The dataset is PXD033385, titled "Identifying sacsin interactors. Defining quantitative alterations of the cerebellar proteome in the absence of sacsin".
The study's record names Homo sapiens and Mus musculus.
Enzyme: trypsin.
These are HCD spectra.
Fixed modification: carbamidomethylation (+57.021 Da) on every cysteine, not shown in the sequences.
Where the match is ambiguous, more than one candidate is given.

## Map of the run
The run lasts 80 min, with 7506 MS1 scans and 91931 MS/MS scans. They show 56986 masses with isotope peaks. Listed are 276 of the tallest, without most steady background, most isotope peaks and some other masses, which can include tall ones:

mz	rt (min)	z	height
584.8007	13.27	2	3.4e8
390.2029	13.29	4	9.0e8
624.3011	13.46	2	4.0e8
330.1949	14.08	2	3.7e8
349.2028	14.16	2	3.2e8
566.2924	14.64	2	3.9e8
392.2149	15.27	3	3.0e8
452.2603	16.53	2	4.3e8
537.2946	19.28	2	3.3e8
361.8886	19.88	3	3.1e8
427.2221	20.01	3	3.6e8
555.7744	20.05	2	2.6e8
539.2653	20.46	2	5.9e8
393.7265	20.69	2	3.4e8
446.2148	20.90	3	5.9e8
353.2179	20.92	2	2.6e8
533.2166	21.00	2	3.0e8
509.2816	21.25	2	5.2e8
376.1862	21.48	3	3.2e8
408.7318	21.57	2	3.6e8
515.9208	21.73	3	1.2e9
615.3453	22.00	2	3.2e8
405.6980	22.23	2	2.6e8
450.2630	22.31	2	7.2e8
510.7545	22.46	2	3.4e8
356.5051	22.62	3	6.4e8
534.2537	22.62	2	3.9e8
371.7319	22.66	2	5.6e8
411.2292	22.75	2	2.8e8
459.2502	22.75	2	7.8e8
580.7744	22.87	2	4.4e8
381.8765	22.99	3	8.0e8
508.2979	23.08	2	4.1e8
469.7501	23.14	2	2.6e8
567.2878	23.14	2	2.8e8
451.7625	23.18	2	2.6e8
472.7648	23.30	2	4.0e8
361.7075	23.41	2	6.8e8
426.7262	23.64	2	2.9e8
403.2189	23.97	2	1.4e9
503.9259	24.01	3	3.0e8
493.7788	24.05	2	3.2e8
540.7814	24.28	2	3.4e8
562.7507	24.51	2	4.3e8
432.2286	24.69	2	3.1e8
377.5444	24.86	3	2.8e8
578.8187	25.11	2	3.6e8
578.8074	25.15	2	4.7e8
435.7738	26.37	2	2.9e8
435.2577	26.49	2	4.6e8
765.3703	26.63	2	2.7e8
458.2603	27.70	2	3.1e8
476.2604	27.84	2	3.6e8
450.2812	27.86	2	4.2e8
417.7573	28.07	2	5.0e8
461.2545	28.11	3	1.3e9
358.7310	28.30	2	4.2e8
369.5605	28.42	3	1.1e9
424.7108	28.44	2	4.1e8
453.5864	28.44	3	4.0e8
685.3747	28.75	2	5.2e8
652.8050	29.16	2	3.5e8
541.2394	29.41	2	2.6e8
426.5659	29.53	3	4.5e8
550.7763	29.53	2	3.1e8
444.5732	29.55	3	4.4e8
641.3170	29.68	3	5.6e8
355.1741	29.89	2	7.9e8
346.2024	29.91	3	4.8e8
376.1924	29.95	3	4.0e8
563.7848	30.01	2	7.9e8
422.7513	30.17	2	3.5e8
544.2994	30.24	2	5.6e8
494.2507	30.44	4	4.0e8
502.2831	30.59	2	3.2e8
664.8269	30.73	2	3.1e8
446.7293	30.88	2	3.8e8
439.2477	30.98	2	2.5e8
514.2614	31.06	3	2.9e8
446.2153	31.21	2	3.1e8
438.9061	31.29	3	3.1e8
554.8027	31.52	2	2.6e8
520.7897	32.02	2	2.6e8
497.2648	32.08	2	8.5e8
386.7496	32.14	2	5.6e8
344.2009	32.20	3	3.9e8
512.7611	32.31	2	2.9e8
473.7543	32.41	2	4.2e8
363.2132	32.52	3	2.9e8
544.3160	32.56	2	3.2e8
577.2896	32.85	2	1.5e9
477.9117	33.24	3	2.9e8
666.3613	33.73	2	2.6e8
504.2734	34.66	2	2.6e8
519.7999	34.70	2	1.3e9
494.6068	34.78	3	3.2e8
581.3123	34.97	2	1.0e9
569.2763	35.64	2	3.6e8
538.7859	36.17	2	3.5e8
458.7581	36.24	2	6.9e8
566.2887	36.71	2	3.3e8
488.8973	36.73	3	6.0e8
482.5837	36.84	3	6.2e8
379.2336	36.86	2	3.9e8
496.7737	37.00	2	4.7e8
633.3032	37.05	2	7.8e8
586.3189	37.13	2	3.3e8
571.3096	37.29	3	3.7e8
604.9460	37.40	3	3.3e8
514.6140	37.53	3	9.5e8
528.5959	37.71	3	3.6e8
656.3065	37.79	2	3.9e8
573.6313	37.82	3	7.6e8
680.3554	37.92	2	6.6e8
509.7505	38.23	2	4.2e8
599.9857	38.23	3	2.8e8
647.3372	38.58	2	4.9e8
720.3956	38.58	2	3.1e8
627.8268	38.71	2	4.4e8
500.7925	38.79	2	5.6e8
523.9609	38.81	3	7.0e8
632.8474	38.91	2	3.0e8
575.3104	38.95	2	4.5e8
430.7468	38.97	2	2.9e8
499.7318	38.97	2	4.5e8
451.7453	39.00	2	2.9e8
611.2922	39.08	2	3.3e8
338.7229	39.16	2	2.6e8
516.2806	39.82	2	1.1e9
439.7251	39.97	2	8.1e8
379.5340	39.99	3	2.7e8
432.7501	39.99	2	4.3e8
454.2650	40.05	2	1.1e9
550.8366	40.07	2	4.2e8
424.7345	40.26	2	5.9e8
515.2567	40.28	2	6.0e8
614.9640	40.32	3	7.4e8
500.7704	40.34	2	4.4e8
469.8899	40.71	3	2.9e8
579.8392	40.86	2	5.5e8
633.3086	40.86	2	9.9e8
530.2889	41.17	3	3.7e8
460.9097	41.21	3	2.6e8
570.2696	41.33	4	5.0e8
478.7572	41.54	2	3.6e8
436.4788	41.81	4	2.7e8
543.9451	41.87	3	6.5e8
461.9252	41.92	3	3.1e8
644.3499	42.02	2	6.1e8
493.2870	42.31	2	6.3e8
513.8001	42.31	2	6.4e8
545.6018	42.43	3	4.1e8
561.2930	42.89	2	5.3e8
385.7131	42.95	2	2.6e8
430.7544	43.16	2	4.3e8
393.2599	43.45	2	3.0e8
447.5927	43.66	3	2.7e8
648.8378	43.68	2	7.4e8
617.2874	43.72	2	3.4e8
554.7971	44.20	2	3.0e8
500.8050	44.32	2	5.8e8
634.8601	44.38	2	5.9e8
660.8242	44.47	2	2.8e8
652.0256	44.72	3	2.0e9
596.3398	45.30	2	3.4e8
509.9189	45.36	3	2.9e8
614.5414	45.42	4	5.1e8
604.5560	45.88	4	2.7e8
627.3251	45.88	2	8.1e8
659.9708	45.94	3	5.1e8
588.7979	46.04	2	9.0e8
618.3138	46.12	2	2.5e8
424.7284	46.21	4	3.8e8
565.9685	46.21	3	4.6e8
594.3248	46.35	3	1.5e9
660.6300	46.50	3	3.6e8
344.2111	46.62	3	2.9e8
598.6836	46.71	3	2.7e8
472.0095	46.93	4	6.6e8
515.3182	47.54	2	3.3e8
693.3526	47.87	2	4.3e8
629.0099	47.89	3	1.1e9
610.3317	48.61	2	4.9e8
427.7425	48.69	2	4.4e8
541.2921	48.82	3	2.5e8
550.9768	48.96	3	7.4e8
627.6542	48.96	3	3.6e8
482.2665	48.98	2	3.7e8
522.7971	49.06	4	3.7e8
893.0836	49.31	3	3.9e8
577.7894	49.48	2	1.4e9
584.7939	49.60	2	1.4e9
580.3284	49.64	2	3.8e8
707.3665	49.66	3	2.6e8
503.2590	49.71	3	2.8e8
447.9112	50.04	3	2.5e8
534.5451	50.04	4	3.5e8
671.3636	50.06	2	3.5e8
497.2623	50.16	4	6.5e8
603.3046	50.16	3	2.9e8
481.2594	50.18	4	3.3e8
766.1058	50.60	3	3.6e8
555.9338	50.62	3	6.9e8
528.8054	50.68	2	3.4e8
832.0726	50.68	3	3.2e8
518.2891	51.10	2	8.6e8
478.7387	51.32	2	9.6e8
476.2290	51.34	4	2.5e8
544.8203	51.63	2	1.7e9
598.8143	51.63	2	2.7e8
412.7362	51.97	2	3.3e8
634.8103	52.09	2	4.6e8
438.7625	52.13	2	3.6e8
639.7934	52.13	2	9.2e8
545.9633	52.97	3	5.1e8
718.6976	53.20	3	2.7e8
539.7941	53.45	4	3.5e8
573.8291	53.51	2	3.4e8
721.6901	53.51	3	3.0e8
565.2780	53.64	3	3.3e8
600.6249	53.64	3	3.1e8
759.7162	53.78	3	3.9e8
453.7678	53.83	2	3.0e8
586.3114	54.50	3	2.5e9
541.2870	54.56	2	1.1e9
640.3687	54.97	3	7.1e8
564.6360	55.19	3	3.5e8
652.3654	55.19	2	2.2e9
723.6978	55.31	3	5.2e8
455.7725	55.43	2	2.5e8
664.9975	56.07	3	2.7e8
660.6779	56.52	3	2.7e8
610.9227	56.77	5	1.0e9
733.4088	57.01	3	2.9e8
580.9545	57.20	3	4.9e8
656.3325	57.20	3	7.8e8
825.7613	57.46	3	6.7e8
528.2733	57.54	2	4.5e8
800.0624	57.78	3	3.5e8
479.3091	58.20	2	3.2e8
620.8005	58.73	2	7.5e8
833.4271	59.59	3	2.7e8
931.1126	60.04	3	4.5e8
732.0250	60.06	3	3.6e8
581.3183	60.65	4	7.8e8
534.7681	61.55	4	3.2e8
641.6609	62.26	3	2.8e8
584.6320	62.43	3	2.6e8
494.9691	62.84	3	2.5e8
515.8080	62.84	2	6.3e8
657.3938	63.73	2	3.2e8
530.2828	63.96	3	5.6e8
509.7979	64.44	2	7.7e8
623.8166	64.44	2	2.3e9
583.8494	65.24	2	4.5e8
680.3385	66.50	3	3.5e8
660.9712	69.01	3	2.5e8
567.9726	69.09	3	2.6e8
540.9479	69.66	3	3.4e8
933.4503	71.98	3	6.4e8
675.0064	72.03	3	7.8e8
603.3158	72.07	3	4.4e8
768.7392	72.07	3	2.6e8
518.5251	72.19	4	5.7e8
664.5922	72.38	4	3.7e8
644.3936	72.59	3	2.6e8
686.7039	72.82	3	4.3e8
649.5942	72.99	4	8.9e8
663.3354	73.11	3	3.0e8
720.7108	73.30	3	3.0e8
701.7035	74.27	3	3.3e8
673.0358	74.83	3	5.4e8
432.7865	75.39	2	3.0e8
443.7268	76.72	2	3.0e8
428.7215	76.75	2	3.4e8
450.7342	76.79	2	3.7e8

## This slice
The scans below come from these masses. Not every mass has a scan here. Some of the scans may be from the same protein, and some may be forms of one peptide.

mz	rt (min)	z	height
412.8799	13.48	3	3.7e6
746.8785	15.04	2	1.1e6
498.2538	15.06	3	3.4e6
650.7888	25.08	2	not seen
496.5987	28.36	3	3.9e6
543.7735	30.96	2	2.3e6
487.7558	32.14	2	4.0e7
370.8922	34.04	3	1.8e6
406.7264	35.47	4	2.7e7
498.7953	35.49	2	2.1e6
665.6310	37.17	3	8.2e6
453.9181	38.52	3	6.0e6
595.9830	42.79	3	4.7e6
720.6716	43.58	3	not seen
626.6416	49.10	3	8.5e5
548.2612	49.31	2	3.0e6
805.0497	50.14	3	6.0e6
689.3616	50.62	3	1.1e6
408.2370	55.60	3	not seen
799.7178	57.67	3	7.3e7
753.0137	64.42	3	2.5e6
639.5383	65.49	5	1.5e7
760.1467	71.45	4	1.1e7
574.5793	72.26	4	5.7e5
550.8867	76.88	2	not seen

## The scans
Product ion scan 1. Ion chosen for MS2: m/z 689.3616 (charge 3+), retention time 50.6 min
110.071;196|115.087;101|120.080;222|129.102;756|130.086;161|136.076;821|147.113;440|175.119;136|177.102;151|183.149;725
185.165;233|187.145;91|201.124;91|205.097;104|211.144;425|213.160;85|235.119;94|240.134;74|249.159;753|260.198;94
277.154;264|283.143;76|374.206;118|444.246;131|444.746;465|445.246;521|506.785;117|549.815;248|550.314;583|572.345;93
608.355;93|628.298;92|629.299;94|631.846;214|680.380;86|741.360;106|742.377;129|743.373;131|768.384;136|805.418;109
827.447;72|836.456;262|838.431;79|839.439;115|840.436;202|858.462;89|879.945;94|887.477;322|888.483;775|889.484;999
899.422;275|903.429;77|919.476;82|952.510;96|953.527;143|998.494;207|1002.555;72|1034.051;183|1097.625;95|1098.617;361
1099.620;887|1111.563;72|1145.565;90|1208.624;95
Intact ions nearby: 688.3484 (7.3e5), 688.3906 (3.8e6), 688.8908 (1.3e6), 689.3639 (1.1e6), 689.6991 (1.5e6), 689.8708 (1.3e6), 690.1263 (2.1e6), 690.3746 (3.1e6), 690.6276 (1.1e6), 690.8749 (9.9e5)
Assignment: EKGETLLSPLVMCGPHGLK
Estimated probability: 0.90
Source protein: Tight junction protein 1 (Tjp1, P39447)
Labelled peaks:
- imm H, 110.071
- y1-H2O, 129.102
- y1-NH3, 130.086
- y1, 147.113
- b2-H2O, 240.134
- y2, 260.198
- y6, 608.355
- y7, 768.384
- b8-H2O, 840.436
- b8, 858.462
- y8, 899.422
- y9, 998.494
- y10, 1111.563
- y11, 1208.624

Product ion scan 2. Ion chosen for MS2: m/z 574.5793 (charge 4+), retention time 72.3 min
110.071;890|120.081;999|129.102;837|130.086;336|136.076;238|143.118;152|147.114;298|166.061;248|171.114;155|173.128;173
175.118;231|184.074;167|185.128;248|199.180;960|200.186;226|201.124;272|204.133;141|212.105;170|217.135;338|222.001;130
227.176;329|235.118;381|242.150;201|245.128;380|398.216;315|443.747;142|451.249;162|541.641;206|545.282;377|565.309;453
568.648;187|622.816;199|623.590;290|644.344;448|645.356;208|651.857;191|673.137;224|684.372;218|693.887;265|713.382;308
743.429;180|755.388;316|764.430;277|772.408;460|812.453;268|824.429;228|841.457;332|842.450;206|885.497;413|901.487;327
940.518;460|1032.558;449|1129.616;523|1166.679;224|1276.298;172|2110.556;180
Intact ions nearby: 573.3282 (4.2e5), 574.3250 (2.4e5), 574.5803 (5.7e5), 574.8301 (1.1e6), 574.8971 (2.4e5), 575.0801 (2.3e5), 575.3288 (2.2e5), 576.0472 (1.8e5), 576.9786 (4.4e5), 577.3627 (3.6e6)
Assignment: LLQAISRDGIVPFLQVFGHGK
Estimated probability: 0.99
Source protein: Solute carrier family 12 member 5 (Slc12a5, Q91V14)
Labelled peaks:
- imm H, 110.071
- imm F, 120.081
- y1-H2O, 129.102
- y1-NH3, 130.086
- internal GI-CO, 143.118
- y1, 147.114
- internal GI, 171.114
- internal IS-CO, 173.128
- internal AI, 185.128
- a2, 199.180
- a2+i, 200.186
- internal IS, 201.124
- y2, 204.133
- internal PF-CO, 217.135
- b2, 227.176
- internal LQ, 242.150
- internal PF, 245.128
- y4, 398.216
- y5, 545.282
- y10²⁺, 565.309
- y6, 644.344
- y7-NH3, 755.388
- y7, 772.408
- y8, 885.497
- y9, 1032.558
- y10, 1129.616
- b11, 1166.679

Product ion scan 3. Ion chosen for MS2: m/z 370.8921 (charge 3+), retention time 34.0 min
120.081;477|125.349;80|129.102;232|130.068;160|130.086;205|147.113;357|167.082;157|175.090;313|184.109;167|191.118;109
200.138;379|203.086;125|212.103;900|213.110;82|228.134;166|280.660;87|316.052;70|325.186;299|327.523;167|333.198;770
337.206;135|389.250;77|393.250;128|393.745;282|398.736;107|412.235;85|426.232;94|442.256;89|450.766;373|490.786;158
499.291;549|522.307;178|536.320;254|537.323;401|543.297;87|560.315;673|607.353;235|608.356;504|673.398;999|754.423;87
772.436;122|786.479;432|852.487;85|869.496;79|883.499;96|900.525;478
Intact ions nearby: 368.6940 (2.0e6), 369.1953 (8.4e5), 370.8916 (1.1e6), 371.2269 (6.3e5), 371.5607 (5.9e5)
Assignment: LPNLLGRAEK
Estimated probability: 0.99
Source protein: Sorting and assembly machinery component 50 homolog (Samm50, Q8BGH2)
Labelled peaks:
- y1-H2O, 129.102
- y2-NH3²⁺, 130.068
- y1-NH3, 130.086
- y1, 147.113
- internal PN-CO, 184.109
- internal NL-CO, 200.138
- internal PN, 212.103
- internal NL, 228.134
- y5²⁺, 280.660
- b3, 325.186
- y9³⁺, 333.198
- y6²⁺, 337.206
- y7²⁺, 393.745
- y8-NH3²⁺, 442.256
- y8²⁺, 450.766
- y9-NH3²⁺, 490.786
- y9²⁺, 499.291
- y5-NH3, 543.297
- y5, 560.315
- y6, 673.398
- y7, 786.479
- y8-NH3, 883.499
- y8, 900.525

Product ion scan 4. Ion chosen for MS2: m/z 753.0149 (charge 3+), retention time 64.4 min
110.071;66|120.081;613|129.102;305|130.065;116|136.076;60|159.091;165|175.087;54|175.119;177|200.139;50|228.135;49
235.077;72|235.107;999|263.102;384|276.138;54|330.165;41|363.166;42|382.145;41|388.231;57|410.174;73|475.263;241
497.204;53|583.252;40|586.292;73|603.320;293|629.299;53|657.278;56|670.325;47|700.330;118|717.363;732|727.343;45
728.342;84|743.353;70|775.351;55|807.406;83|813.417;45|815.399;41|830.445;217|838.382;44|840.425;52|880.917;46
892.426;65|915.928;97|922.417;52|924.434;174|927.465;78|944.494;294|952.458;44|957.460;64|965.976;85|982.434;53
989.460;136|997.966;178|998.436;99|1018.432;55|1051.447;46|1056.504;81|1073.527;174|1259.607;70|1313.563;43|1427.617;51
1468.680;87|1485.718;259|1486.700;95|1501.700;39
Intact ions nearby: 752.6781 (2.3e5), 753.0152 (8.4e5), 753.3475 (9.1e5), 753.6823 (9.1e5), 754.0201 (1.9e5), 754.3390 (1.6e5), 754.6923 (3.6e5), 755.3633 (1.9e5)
Assignment: DFFSM[Oxidation]KPEWENLNQSNVR
Estimated probability: 0.99
Source protein: Solute carrier family 12 member 5 (Slc12a5, Q91V14)
Labelled peaks:
- imm F, 120.081
- imm W, 159.091
- y1, 175.119
- internal NL-CO, 200.139
- internal NL, 228.135
- a2, 235.107
- b2, 263.102
- internal M[Oxidation]K, 276.138
- internal SM[Oxidation]K, 363.166
- internal FSM[Oxidation], 382.145
- y3, 388.231
- b3, 410.174
- y4, 475.263
- b4, 497.204
- y5-NH3, 586.292
- y5, 603.320
- b10²⁺, 657.278
- y6-NH3, 700.330
- y6, 717.363
- y12²⁺, 743.353
- y13²⁺, 807.406
- y7-NH3, 813.417
- y7, 830.445
- y14²⁺, 880.917
- y15-NH3²⁺, 915.928
- y15²⁺, 924.434
- y8-NH3, 927.465
- y8, 944.494
- y16-CH4SO²⁺, 965.976
- y16-NH3²⁺, 989.460
- y16²⁺, 997.966
- b8, 998.436
- y9-NH3, 1056.504
- y9, 1073.527
- y10, 1259.607
- b10, 1313.563
- b11, 1427.617
- y12-NH3, 1468.680
- y12, 1485.718

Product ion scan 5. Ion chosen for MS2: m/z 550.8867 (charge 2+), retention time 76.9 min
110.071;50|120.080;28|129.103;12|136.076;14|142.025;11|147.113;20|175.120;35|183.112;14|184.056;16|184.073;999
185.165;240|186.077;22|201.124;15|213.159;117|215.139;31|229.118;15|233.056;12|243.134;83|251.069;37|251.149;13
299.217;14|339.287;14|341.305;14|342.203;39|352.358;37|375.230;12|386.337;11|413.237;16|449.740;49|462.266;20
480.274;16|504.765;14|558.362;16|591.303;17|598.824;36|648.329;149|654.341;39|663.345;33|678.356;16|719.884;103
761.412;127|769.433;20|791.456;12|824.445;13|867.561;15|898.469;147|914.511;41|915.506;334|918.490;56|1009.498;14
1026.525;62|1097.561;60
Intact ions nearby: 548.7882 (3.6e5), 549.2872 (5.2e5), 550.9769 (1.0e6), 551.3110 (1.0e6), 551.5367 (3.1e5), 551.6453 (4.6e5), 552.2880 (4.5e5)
Assignment: no reliable match

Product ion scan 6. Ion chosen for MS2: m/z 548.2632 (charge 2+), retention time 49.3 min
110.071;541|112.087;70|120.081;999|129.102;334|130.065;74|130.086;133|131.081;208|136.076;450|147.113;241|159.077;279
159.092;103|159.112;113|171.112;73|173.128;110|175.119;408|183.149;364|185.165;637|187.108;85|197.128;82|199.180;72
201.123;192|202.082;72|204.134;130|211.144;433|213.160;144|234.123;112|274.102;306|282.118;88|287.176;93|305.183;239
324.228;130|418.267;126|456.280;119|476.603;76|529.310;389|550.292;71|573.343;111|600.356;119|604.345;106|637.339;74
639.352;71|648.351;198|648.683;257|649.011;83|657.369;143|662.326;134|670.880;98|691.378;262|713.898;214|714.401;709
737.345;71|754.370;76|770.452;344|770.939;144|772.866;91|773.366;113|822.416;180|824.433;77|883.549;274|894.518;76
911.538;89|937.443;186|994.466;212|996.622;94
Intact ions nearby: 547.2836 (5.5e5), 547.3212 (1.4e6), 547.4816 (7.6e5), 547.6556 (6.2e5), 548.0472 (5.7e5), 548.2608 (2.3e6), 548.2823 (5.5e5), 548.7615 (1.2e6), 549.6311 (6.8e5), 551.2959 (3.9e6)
Assignment: TGDMSWLTGK
Estimated probability: 0.90
Source protein: Apoptosis-inducing factor 3 (Aifm3, Q3TY86)
Labelled peaks:
- y1-H2O, 129.102
- y1-NH3, 130.086
- a2, 131.081
- y1, 147.113
- b2, 159.077
- imm W, 159.092
- y2-NH3, 187.108
- y2, 204.134
- b3, 274.102
- y3, 305.183
- y4, 418.267
- y5, 604.345
- y6, 691.378
- y7, 822.416
- y8, 937.443
- y9, 994.466

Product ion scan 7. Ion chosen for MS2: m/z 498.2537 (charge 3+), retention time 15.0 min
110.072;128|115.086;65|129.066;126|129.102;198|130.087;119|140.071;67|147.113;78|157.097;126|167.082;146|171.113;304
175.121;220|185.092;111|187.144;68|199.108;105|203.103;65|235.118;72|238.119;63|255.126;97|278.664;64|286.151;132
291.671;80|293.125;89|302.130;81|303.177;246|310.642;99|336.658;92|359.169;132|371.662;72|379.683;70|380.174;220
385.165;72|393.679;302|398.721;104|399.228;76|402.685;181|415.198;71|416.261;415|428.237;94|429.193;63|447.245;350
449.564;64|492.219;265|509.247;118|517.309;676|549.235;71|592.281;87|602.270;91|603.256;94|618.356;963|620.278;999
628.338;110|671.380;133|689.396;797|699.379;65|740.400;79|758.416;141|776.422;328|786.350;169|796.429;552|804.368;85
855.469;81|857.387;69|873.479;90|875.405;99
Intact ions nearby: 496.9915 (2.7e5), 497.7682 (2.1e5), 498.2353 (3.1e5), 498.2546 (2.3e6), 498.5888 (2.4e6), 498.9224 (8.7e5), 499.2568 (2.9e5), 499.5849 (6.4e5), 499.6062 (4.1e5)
Assignment: AGPHEQPSATTLQR
Estimated probability: 0.99
Source protein: Protein MTSS 2 (Mtss2, Q6P9S0)
Labelled peaks:
- imm H, 110.072
- b2, 129.066
- internal PS-CO, 157.097
- internal PS-H2O, 167.082
- y1, 175.121
- internal PS, 185.092
- internal TT, 203.103
- internal PH, 235.118
- y2-NH3, 286.151
- b6-NH3²⁺, 302.130
- y2, 303.177
- b6²⁺, 310.642
- b7²⁺, 359.169
- b8-H2O²⁺, 393.679
- b8²⁺, 402.685
- y3, 416.261
- y8-H2O²⁺, 428.237
- b9-H2O²⁺, 429.193
- b5, 492.219
- y4, 517.309
- a6, 592.281
- b6-H2O, 602.270
- b6-NH3, 603.256
- y5, 618.356
- b6, 620.278
- y6-H2O, 671.380
- y6, 689.396
- y7-H2O, 758.416
- y7, 776.422
- b8-H2O, 786.350
- b8, 804.368
- y8-H2O, 855.469
- b9-H2O, 857.387
- y8, 873.479
- b9, 875.405

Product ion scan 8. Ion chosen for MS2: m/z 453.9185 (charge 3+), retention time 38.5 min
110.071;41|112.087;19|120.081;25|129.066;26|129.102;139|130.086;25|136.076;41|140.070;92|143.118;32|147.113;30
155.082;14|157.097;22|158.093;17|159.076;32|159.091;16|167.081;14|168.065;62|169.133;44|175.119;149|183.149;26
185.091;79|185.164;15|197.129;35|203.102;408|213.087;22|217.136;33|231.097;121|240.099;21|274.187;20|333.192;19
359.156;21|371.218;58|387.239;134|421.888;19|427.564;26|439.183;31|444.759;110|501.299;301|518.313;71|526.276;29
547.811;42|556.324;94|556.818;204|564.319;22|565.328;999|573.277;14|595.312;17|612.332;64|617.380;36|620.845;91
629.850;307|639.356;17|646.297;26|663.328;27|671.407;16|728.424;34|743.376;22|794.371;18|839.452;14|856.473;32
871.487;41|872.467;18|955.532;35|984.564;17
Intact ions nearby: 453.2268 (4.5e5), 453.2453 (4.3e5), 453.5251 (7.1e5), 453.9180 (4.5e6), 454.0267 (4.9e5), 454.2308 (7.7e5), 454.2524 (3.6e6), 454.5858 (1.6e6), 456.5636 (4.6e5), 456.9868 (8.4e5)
Assignment: TEQLDRVMLVR
Estimated probability: 0.99
Source protein: Solute carrier family 12 member 5 (Slc12a5, Q91V14)
Labelled peaks:
- imm R-NH3, 112.087
- y1-NH3, 158.093
- y1, 175.119
- a2, 203.102
- b2-H2O, 213.087
- b2, 231.097
- y2, 274.187
- b3, 359.156
- y7²⁺, 444.759
- y8²⁺, 501.299
- y4, 518.313
- y9-H2O²⁺, 556.324
- y9-NH3²⁺, 556.818
- y9²⁺, 565.328
- y5, 617.380
- y10-H2O²⁺, 620.845
- y10²⁺, 629.850
- y7-NH3, 871.487
- y8-NH3, 984.564

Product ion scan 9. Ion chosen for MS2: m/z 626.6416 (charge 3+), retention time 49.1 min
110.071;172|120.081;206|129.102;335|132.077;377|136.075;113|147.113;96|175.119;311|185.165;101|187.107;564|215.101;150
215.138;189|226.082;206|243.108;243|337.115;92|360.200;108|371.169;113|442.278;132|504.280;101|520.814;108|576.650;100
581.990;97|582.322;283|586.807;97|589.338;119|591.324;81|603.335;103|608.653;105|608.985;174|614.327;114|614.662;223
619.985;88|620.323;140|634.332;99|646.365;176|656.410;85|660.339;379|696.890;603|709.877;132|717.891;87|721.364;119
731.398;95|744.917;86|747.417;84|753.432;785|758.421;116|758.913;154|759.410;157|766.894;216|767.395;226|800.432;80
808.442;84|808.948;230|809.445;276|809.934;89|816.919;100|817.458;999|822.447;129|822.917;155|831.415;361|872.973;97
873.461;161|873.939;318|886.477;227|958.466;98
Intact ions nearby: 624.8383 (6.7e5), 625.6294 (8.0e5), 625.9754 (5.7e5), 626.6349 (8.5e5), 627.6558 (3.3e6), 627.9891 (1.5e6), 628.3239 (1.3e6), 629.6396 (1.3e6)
Assignment: DVENVFTIRTPEDANR via the M+2 peak
Estimated probability: 0.85
Source protein: Apoptosis-inducing factor 3 (Aifm3, Q3TY86)
Labelled peaks:
- imm F, 120.081
- y1, 175.119
- a2, 187.107
- b2, 215.101
- y3, 360.200
- y10²⁺, 586.807
- p-H2O³⁺, 619.985
- p-H2O³⁺+i, 620.323
- y11²⁺, 660.339
- y12²⁺, 709.877
- y13²⁺, 766.894
- y13²⁺+i, 767.395
- y14-NH3²⁺, 822.917
- y14²⁺, 831.415
- y8, 958.466

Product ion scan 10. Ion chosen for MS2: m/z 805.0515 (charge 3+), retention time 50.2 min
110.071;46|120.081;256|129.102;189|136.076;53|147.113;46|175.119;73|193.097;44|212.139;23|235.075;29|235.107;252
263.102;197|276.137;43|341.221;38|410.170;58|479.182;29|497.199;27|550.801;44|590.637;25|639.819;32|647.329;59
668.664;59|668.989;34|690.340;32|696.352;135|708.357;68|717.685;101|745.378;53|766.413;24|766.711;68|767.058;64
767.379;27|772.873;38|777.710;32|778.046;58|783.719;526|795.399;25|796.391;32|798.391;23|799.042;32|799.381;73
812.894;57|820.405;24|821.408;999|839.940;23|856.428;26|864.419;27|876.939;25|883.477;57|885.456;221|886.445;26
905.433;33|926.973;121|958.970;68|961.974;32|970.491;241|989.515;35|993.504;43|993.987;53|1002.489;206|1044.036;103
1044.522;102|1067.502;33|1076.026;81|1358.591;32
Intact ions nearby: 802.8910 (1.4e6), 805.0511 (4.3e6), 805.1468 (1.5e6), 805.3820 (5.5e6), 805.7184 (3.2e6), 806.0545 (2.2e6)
Compared with scan 4, this peptide measures about 156.11 Da heavier. Recurring here: that scan's b2, b3, b4 and y1. Moved by the same mass, divided by the ion's charge: scan 4's y12²⁺ to 821.408 (y13²⁺ here), y13²⁺ to 885.456 (y14²⁺ here), y14²⁺ to 958.970 (y15²⁺ here), y15²⁺ to 1002.489 (y16²⁺ here), y16²⁺ to 1076.026 (y17²⁺ here).
Assignment: DFFSM[Oxidation]KPEWENLNQSNVRR
Estimated probability: 0.99
Source protein: Solute carrier family 12 member 5 (Slc12a5, Q91V14)
Labelled peaks:
- imm F, 120.081
- y1, 175.119
- internal SM[Oxidation], 235.075
- a2, 235.107
- b2, 263.102
- internal M[Oxidation]K, 276.137
- b3, 410.170
- b4, 497.199
- y9²⁺, 550.801
- y16³⁺, 668.664
- y11²⁺, 708.357
- y17³⁺, 717.685
- y18³⁺, 766.711
- y12²⁺, 772.873
- p-CH4SO³⁺, 783.719
- p-H2O³⁺, 799.042
- p-NH3³⁺, 799.381
- y13-NH3²⁺, 812.894
- y13²⁺, 821.408
- y7-NH3, 856.428
- y14-NH3²⁺, 876.939
- y14²⁺, 885.456
- y15-CH4SO²⁺, 926.973
- y15²⁺, 958.970
- y16-CH4SO²⁺, 970.491
- y16²⁺, 1002.489
- y17-NH3²⁺, 1067.502
- y17²⁺, 1076.026

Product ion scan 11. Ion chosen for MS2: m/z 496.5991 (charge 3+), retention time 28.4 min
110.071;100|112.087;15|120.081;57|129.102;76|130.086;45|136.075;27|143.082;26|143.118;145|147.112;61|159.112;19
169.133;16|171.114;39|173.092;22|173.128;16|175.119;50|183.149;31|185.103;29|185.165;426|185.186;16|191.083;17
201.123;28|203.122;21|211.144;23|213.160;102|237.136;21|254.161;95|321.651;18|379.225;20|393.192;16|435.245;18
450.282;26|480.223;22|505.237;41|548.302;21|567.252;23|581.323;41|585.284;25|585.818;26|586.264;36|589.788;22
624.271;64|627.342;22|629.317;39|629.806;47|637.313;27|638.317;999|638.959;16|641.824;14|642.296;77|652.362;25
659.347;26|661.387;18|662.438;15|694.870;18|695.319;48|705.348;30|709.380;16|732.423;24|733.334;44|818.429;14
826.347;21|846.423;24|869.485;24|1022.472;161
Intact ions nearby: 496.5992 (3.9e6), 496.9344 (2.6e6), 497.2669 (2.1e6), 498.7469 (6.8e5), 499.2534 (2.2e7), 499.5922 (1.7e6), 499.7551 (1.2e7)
Assignment: VIPRPVMAGSSSMR
Estimated probability: 0.99
Source protein: von Willebrand factor A domain-containing protein 5A (Vwa5a, Q99KC8)
Labelled peaks:
- imm R-NH3, 112.087
- y1, 175.119
- internal IP-CO, 183.149
- a2, 185.165
- internal IP, 211.144
- b2, 213.160
- internal PR, 254.161
- y3, 393.192
- internal PRPV, 450.282
- y4, 480.223
- b11²⁺, 548.302
- y5, 567.252
- internal PRPVM, 581.323
- y11²⁺, 589.788
- y6, 624.271
- y12-H2O²⁺, 629.317
- y12-NH3²⁺, 629.806
- y12²⁺, 638.317
- internal PRPVMA, 652.362
- b6, 662.438
- y13²⁺, 694.870
- y7, 695.319
- y8, 826.347
- y10, 1022.472

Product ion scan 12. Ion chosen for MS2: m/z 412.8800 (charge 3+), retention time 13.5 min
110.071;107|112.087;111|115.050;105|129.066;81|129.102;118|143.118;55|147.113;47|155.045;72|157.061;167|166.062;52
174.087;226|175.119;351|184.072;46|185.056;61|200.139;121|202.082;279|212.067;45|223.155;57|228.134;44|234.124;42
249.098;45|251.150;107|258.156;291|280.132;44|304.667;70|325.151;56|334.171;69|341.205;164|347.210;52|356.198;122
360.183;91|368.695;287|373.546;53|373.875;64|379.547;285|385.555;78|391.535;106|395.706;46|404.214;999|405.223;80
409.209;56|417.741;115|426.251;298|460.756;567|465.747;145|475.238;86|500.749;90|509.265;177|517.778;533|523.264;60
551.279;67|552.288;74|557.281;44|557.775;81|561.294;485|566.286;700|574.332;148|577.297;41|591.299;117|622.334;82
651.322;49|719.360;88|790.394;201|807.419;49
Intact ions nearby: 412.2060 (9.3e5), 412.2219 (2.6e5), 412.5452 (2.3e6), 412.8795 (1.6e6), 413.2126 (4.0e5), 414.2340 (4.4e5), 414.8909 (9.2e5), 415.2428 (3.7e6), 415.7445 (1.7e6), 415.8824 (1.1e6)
Assignment: NSNIAQNYRR via the M+1 peak
Estimated probability: 0.99
Source protein: Protein MTSS 2 (Mtss2, Q6P9S0)
Labelled peaks:
- imm R-NH3, 112.087
- a2, 174.087
- y1, 175.119
- b2-H2O, 184.072
- b2-NH3, 185.056
- internal NI-CO, 200.139
- b2, 202.082
- internal NI, 228.134
- y4²⁺, 304.667
- y5-NH3²⁺, 360.183
- y5²⁺, 368.695
- y6²⁺, 404.214
- y7²⁺, 460.756
- y8-NH3²⁺, 509.265
- y8²⁺, 517.778
- y9-H2O²⁺, 552.288
- y9²⁺, 561.294
- y4-NH3, 591.299
- y5-NH3, 719.360
- y6-NH3, 790.394
- y6, 807.419

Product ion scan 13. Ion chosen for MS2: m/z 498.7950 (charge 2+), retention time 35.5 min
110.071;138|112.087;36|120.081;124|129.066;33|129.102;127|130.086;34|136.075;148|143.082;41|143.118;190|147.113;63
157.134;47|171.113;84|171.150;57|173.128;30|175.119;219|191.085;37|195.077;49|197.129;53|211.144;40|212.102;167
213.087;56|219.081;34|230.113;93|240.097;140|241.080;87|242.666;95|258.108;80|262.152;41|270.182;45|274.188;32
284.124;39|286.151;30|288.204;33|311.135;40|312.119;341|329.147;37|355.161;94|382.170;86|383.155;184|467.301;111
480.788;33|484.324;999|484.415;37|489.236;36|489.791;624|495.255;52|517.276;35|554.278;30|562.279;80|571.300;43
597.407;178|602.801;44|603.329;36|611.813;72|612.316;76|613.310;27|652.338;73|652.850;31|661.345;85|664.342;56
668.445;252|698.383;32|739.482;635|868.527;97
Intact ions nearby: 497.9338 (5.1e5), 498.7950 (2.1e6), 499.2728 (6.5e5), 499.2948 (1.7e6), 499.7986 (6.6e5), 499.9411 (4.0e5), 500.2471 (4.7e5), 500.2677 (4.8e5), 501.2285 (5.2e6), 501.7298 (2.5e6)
Assignment: QEAAIPLVR
Estimated probability: 0.99
Source protein: Ras GTPase-activating protein 3 (Rasa3, Q60790)
Labelled peaks:
- imm R-NH3, 112.087
- internal AA, 143.082
- y1, 175.119
- internal IP, 211.144
- a2, 230.113
- b2-H2O, 240.097
- b2-NH3, 241.080
- y4²⁺, 242.666
- b2, 258.108
- y2, 274.188
- b3-H2O, 311.135
- b3-NH3, 312.119
- b3, 329.147
- b4-H2O, 382.170
- b4-NH3, 383.155
- y4-NH3, 467.301
- y4, 484.324
- p-H2O²⁺, 489.791
- b5-H2O, 495.255
- y5, 597.407
- y6, 668.445
- y7, 739.482
- y8, 868.527

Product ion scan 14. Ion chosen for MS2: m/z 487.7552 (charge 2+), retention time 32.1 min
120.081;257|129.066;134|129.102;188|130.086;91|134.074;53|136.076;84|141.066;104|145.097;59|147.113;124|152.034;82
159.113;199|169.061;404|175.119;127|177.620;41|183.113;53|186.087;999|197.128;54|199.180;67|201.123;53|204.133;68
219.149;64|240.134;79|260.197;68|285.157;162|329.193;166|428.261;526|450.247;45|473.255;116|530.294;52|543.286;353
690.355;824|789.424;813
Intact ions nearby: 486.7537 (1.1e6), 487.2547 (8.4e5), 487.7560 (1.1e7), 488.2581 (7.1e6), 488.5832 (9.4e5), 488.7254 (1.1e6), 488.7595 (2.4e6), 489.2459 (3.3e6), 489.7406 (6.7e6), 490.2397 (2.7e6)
Assignment: GQVFDVGPR
Estimated probability: 0.99
Source protein: Mitogen-activated protein kinase 1 (Mapk1, P63085)
Labelled peaks:
- imm F, 120.081
- b2-NH3, 169.061
- y1, 175.119
- b2, 186.087
- b3, 285.157
- y3, 329.193
- y4, 428.261
- y5, 543.286
- y6, 690.355
- y7, 789.424

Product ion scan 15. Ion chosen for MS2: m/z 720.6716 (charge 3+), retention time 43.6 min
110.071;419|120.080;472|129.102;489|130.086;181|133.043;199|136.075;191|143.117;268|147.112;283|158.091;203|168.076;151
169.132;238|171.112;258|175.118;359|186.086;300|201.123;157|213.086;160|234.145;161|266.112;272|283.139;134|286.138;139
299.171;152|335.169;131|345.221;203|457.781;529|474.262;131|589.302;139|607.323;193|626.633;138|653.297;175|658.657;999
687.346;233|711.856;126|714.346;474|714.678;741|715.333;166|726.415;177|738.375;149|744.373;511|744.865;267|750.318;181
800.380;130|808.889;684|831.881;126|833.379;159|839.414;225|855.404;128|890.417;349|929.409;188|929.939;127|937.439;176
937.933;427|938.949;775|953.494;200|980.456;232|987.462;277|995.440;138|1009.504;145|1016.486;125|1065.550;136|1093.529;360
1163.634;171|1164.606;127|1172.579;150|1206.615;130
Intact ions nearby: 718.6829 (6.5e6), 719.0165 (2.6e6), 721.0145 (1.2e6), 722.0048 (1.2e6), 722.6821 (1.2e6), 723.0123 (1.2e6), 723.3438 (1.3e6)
Assignment: no peptide assigned

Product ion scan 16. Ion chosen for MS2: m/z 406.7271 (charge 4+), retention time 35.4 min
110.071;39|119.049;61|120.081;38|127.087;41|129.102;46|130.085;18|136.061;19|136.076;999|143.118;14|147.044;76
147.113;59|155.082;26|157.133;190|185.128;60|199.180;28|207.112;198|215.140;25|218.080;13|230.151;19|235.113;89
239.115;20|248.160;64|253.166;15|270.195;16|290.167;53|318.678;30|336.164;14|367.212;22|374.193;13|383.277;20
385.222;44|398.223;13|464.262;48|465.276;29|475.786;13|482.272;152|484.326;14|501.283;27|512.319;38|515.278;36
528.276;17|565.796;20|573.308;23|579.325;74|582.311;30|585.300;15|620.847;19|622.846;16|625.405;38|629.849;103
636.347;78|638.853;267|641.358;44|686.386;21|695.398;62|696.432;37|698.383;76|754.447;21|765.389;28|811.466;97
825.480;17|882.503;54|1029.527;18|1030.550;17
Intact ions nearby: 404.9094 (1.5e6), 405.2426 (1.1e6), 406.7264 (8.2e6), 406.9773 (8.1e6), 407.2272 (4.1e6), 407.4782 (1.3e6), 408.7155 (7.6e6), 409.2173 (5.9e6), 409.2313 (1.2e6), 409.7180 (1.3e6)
Assignment: YALLRLEEGPPHTK
Estimated probability: 0.99
Source protein: Solute carrier family 12 member 5 (Slc12a5, Q91V14) (or a close relative)
Labelled peaks:
- imm H, 110.071
- internal GP-CO, 127.087
- y1-H2O, 129.102
- y1-NH3, 130.085
- imm Y, 136.076
- y1, 147.113
- internal GP, 155.082
- internal AL-CO, 157.133
- internal AL, 185.128
- a2, 207.112
- y2-H2O, 230.151
- internal HT, 239.115
- y2, 248.160
- y5²⁺, 290.167
- y6²⁺, 318.678
- y3-H2O, 367.212
- y7-H2O²⁺, 374.193
- internal LLR, 383.277
- y3, 385.222
- y4-H2O, 464.262
- y4, 482.272
- internal LRLE, 512.319
- internal RLEE, 528.276
- y10-H2O²⁺, 573.308
- y5, 579.325
- y10²⁺, 582.311
- y11-H2O²⁺, 629.849
- y6, 636.347
- y11²⁺, 638.853
- y12-H2O²⁺, 686.386
- y12²⁺, 695.398
- y7, 765.389

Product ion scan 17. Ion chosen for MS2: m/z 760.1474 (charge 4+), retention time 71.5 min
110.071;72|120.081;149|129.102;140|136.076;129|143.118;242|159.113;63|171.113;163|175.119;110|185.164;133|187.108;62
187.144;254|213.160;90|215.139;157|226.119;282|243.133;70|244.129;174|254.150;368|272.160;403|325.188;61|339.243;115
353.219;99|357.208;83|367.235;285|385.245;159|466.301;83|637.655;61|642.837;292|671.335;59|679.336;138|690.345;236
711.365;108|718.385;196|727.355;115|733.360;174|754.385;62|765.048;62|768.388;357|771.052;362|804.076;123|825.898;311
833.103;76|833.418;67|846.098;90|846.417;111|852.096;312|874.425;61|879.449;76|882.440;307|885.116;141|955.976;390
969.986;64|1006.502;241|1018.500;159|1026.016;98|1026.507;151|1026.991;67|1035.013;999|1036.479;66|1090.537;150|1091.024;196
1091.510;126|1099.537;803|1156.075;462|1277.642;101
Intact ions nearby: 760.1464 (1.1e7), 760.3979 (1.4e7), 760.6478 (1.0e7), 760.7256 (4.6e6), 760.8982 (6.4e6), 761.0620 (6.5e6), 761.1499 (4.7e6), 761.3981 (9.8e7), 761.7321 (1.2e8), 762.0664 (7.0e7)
Assignment: GLTIVGSVLEGTFLDNHPQAQRAEESIR
Estimated probability: 0.99
Source protein: Solute carrier family 12 member 5 (Slc12a5, Q91V14)
Labelled peaks:
- imm H, 110.071
- imm F, 120.081
- a2, 143.118
- internal SV-CO, 159.113
- b2, 171.113
- y1, 175.119
- internal IV-CO, 185.164
- internal SV, 187.108
- internal LT-CO, 187.144
- internal IV, 213.160
- internal LT, 215.139
- internal PQ, 226.119
- internal LE, 243.133
- y4-NH3²⁺, 244.129
- b3-H2O, 254.150
- b3, 272.160
- b4-H2O, 367.235
- b4, 385.245
- b5-H2O, 466.301
- y16³⁺, 637.655
- y11²⁺, 642.837
- y17³⁺, 671.335
- y18³⁺, 690.345
- y12²⁺, 711.365
- y19³⁺, 733.360
- y13²⁺, 768.388
- y20³⁺, 771.052
- y21³⁺, 804.076
- y14²⁺, 825.898
- y23³⁺, 852.096
- y15²⁺, 882.440
- y24³⁺, 885.116
- y16²⁺, 955.976
- y17²⁺, 1006.502
- y18-H2O²⁺, 1026.016
- y18-NH3²⁺, 1026.507
- y18²⁺, 1035.013
- y19-H2O²⁺, 1090.537
- y19-NH3²⁺, 1091.024
- y19²⁺, 1099.537
- y20²⁺, 1156.075
- y23²⁺, 1277.642

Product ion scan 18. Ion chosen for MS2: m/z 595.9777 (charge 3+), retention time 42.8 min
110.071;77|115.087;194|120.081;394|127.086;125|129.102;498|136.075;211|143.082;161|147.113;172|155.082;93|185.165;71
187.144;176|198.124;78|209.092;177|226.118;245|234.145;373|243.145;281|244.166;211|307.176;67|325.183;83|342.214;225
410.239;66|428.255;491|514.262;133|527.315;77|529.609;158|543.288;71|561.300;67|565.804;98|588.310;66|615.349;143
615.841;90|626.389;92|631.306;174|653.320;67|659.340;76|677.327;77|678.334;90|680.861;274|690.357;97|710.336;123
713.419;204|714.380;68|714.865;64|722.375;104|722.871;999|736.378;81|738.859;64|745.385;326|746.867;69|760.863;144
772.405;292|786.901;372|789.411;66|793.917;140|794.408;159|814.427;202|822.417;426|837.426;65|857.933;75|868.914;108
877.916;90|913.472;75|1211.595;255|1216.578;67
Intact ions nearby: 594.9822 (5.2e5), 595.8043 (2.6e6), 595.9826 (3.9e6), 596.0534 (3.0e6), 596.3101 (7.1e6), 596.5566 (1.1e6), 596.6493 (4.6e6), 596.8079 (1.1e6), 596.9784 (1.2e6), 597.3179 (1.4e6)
Compared with scan 14, the neutral mass is about 811.42 Da heavier. Shared peaks include scan 14's y4, y5, y6 and y7.
Assignment: AAGPEMVRGQVFDVGPR
Estimated probability: 0.90
Source protein: Mitogen-activated protein kinase 1 (Mapk1, P63085)
Labelled peaks:
- a2, 115.087
- imm F, 120.081
- b2, 143.082
- internal AGP, 226.118
- y4, 428.255
- y14³⁺, 529.609
- y5, 543.288
- y10²⁺, 565.804
- y11²⁺, 615.349
- y12²⁺, 680.861
- y6, 690.357
- y13-H2O²⁺, 736.378
- y13²⁺, 745.385
- y7-NH3, 772.405
- y7, 789.411
- y14²⁺, 793.917
- b8-H2O, 794.408
- y15²⁺, 822.417
- y16²⁺, 857.933

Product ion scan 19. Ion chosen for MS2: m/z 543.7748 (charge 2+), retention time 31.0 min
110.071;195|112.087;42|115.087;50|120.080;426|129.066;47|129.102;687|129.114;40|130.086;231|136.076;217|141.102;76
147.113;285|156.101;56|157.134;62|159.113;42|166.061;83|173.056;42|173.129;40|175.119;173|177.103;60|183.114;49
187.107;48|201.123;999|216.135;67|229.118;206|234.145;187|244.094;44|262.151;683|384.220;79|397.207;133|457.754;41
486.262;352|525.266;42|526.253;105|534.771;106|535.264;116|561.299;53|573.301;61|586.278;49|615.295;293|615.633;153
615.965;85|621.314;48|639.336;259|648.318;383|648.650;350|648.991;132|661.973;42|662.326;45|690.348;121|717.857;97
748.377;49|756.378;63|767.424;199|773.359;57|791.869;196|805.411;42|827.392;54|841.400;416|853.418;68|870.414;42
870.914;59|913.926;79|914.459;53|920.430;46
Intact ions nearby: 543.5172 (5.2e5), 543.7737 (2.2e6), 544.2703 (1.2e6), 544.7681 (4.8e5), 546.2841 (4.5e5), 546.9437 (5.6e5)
Assignment: DGFKLEYSK
Estimated probability: 0.99
Source protein: Apoptosis-inducing factor 3 (Aifm3, Q3TY86)
Labelled peaks:
- imm F, 120.080
- y1-H2O, 129.102
- y1-NH3, 130.086
- imm Y, 136.076
- y1, 147.113
- b2, 173.056
- y2-H2O, 216.135
- y2, 234.145
- y6²⁺, 384.220
- y3, 397.207
- y7²⁺, 457.754
- y8²⁺, 486.262
- y4, 526.253
- p-H2O²⁺, 534.771
- p-NH3²⁺, 535.264
- b5, 561.299
- y5, 639.336
- b6, 690.348
- y6, 767.424
- b7, 853.418

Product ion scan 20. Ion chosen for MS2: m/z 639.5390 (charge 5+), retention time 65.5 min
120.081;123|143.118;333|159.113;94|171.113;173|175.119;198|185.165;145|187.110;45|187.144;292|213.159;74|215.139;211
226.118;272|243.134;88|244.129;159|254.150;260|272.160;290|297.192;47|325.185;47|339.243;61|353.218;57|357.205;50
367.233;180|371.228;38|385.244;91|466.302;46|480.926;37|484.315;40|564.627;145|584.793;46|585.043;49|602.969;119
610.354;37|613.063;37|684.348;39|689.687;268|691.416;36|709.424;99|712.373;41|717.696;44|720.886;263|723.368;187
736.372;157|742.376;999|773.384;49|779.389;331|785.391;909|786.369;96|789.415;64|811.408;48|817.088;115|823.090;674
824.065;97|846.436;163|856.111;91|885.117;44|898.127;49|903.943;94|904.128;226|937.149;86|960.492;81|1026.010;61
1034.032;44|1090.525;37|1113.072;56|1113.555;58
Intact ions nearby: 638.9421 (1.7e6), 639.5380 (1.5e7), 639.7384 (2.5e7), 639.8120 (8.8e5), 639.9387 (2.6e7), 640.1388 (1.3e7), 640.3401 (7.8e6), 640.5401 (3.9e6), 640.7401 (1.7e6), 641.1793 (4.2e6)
Compared with scan 17, the neutral mass is about 156.10 Da heavier. Shared peaks include that scan's b2, b3, b4 and y1. Moved by the same mass, divided by the ion's charge: that scan's y11²⁺ to 720.886 (y12²⁺ here), y13²⁺ to 846.436 (y14²⁺ here), y14²⁺ to 903.943 (y15²⁺ here), y15²⁺ to 960.492 (y16²⁺ here), y16²⁺ to 1034.032 (y17²⁺ here).
Assignment: GLTIVGSVLEGTFLDNHPQAQRAEESIRR
Estimated probability: 0.99
Source protein: Solute carrier family 12 member 5 (Slc12a5, Q91V14)
Labelled peaks:
- imm F, 120.081
- a2, 143.118
- b2, 171.113
- y1, 175.119
- internal IV-CO, 185.165
- internal LT-CO, 187.144
- internal IV, 213.159
- internal LT, 215.139
- internal PQ, 226.118
- internal LE, 243.134
- internal VGS, 244.129
- b3-H2O, 254.150
- b3, 272.160
- b4-H2O, 367.233
- internal TIVG, 371.228
- b4, 385.244
- b5-H2O, 466.302
- y12³⁺, 480.926
- b5, 484.315
- y14³⁺, 564.627
- y15³⁺, 602.969
- b7-H2O, 610.354
- y17³⁺, 689.687
- b8-H2O, 709.424
- y12-NH3²⁺, 712.373
- y12²⁺, 720.886
- y18³⁺, 723.368
- y19³⁺, 742.376
- y20³⁺, 785.391
- y6, 789.415
- y21³⁺, 823.090
- y14²⁺, 846.436
- y22³⁺, 856.111
- y23³⁺, 885.117
- y15²⁺, 903.943
- y24³⁺, 904.128
- y25³⁺, 937.149
- y16²⁺, 960.492
- y17²⁺, 1034.032

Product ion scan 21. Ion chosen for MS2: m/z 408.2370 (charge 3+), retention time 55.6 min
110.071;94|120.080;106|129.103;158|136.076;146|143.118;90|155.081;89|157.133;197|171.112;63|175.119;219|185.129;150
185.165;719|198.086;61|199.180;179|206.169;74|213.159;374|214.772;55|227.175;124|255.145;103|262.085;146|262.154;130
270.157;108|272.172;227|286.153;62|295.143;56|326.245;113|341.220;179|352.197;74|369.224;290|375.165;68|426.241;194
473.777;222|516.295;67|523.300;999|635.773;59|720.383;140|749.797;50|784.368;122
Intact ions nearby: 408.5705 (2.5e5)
Assignment: LVLLNM[Oxidation]PGPPR
Estimated probability: 0.99
Source protein: Solute carrier family 12 member 5 (Slc12a5, Q91V14) (or a close relative)
Labelled peaks:
- internal PG, 155.081
- y1, 175.119
- a2, 185.165
- internal LL-CO, 199.180
- b2, 213.159
- internal LL, 227.175
- y2-NH3, 255.145
- internal NM[Oxidation], 262.085
- y5²⁺, 262.154
- y2, 272.172
- b3, 326.245
- internal LLN, 341.220
- y3-NH3, 352.197
- y3, 369.224
- y4, 426.241
- y5, 523.300
- y7-CH4SO, 720.383
- y7, 784.368

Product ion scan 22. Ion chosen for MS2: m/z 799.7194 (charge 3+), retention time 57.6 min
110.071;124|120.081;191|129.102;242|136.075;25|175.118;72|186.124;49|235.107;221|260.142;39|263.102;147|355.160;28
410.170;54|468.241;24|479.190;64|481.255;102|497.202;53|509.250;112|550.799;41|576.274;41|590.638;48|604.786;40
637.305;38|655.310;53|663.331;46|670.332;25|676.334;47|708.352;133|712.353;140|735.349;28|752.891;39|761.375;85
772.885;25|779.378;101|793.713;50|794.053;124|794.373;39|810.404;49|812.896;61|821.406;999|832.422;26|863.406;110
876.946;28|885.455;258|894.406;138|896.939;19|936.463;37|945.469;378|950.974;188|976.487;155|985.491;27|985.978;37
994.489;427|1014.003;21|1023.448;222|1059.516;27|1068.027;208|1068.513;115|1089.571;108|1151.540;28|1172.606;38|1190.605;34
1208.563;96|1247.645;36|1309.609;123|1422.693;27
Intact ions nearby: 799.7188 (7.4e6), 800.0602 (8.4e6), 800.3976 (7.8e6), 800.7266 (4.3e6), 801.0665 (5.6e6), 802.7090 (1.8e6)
Relative to scan 10, the neutral mass is about 16.00 Da lighter. Shared peaks include that scan's b3, b4, y1, y9²⁺, y11²⁺, y12²⁺, y13²⁺ and y14²⁺. Shifted by that mass, divided by the ion's charge: scan 10's y15²⁺ to 950.974, y16²⁺ to 994.489, y16³⁺ to 663.331, y17²⁺ to 1068.027, y17³⁺ to 712.353.
Assignment: DFFSMKPEWENLNQSNVRR
Estimated probability: 0.99
Source protein: Solute carrier family 12 member 5 (Slc12a5, Q91V14)
Labelled peaks:
- imm F, 120.081
- y1, 175.118
- a2, 235.107
- internal MK, 260.142
- b2, 263.102
- b3, 410.170
- b4-H2O, 479.190
- b4, 497.202
- y9²⁺, 550.799
- y16³⁺, 663.331
- y11²⁺, 708.352
- y17³⁺, 712.353
- y18³⁺, 761.375
- y12²⁺, 772.885
- p-H2O³⁺, 793.713
- p-H2O³⁺+i, 794.053
- y13-NH3²⁺, 812.896
- y13²⁺, 821.406
- y14-NH3²⁺, 876.946
- y14²⁺, 885.455
- y15²⁺, 950.974
- y16-H2O²⁺, 985.491
- y16-NH3²⁺, 985.978
- y16²⁺, 994.489
- y17-NH3²⁺, 1059.516
- y17²⁺, 1068.027

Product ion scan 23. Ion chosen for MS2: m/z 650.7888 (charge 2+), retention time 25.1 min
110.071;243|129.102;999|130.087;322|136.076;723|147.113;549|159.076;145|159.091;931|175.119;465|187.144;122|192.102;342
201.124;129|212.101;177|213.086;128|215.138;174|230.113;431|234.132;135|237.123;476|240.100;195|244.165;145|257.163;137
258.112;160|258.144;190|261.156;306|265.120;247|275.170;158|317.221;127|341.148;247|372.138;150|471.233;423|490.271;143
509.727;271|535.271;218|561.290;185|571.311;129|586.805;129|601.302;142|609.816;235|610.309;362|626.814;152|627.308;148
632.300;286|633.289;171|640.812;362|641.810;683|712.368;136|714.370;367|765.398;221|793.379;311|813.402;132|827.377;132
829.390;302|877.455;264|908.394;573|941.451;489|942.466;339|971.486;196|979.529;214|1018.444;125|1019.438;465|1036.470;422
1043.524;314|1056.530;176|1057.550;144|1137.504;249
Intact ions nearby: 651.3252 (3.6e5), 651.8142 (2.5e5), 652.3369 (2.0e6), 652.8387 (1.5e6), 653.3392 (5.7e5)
Assignment: YTQDTMEDAVK
Estimated probability: 0.99
Source protein: von Willebrand factor A domain-containing protein 5A (Vwa5a, Q99KC8)
Labelled peaks:
- y1-H2O, 129.102
- y1-NH3, 130.087
- imm Y, 136.076
- y1, 147.113
- a2, 237.123
- b2, 265.120
- y3, 317.221
- y9-H2O²⁺, 509.727
- y5, 561.290
- y7, 793.379
- y8, 908.394
- y9-H2O, 1018.444
- y9-NH3, 1019.438
- y9, 1036.470
- y10, 1137.504

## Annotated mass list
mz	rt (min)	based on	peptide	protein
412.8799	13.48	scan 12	NSNIAQNYRR via the M+1 peak	Mtss2
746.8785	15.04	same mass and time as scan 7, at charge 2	AGPHEQPSATTLQR	Mtss2
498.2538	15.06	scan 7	AGPHEQPSATTLQR	Mtss2
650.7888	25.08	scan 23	YTQDTMEDAVK	Vwa5a
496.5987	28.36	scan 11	VIPRPVMAGSSSMR	Vwa5a
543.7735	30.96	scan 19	DGFKLEYSK	Aifm3
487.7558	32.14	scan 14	GQVFDVGPR	Mapk1
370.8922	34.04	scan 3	LPNLLGRAEK	Samm50
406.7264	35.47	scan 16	YALLRLEEGPPHTK	Slc12a5 (or a close relative)
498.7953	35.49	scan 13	QEAAIPLVR	Rasa3
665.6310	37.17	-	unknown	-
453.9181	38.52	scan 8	TEQLDRVMLVR	Slc12a5
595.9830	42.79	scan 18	AAGPEMVRGQVFDVGPR	Mapk1
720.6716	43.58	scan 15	unknown	-
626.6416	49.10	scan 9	DVENVFTIRTPEDANR via the M+2 peak	Aifm3
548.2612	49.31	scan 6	TGDMSWLTGK	Aifm3
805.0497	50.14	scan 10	DFFSM[Oxidation]KPEWENLNQSNVRR	Slc12a5
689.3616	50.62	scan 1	EKGETLLSPLVMCGPHGLK	Tjp1
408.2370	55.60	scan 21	LVLLNM[Oxidation]PGPPR	Slc12a5 (or a close relative)
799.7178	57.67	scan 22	DFFSMKPEWENLNQSNVRR	Slc12a5
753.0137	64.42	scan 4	DFFSM[Oxidation]KPEWENLNQSNVR	Slc12a5
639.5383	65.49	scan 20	GLTIVGSVLEGTFLDNHPQAQRAEESIRR	Slc12a5
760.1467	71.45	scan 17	GLTIVGSVLEGTFLDNHPQAQRAEESIR	Slc12a5
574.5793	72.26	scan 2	LLQAISRDGIVPFLQVFGHGK	Slc12a5
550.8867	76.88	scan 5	unknown	-

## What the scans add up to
- Scans 2, 4, 8, 10, 16, 17, 20, 21 and 22: 8 peptides of Solute carrier family 12 member 5 (Slc12a5, Q91V14). These scans cover residues 532-552, 678-691, 726-754, 1053-1071, 1091-1101 and 1117-1127 of its 1138 residues. 2 of the peptides could also come from a close relative.
- Scans 6, 9 and 19: 3 peptides of Apoptosis-inducing factor 3 (Aifm3, Q3TY86). These scans cover residues 284-292, 310-325 and 594-603 of its 605 residues.
- Scans 7 and 12: 2 peptides of Protein MTSS 2 (Mtss2, Q6P9S0). These scans cover residues 344-357 and 483-492 of its 715 residues.
- Scans 11 and 23: 2 peptides of von Willebrand factor A domain-containing protein 5A (Vwa5a, Q99KC8). These scans cover residues 345-355 and 607-620 of its 793 residues.
- Scans 14 and 18: 2 peptides of Mitogen-activated protein kinase 1 (Mapk1, P63085). These scans cover residues 6-22 of its 358 residues.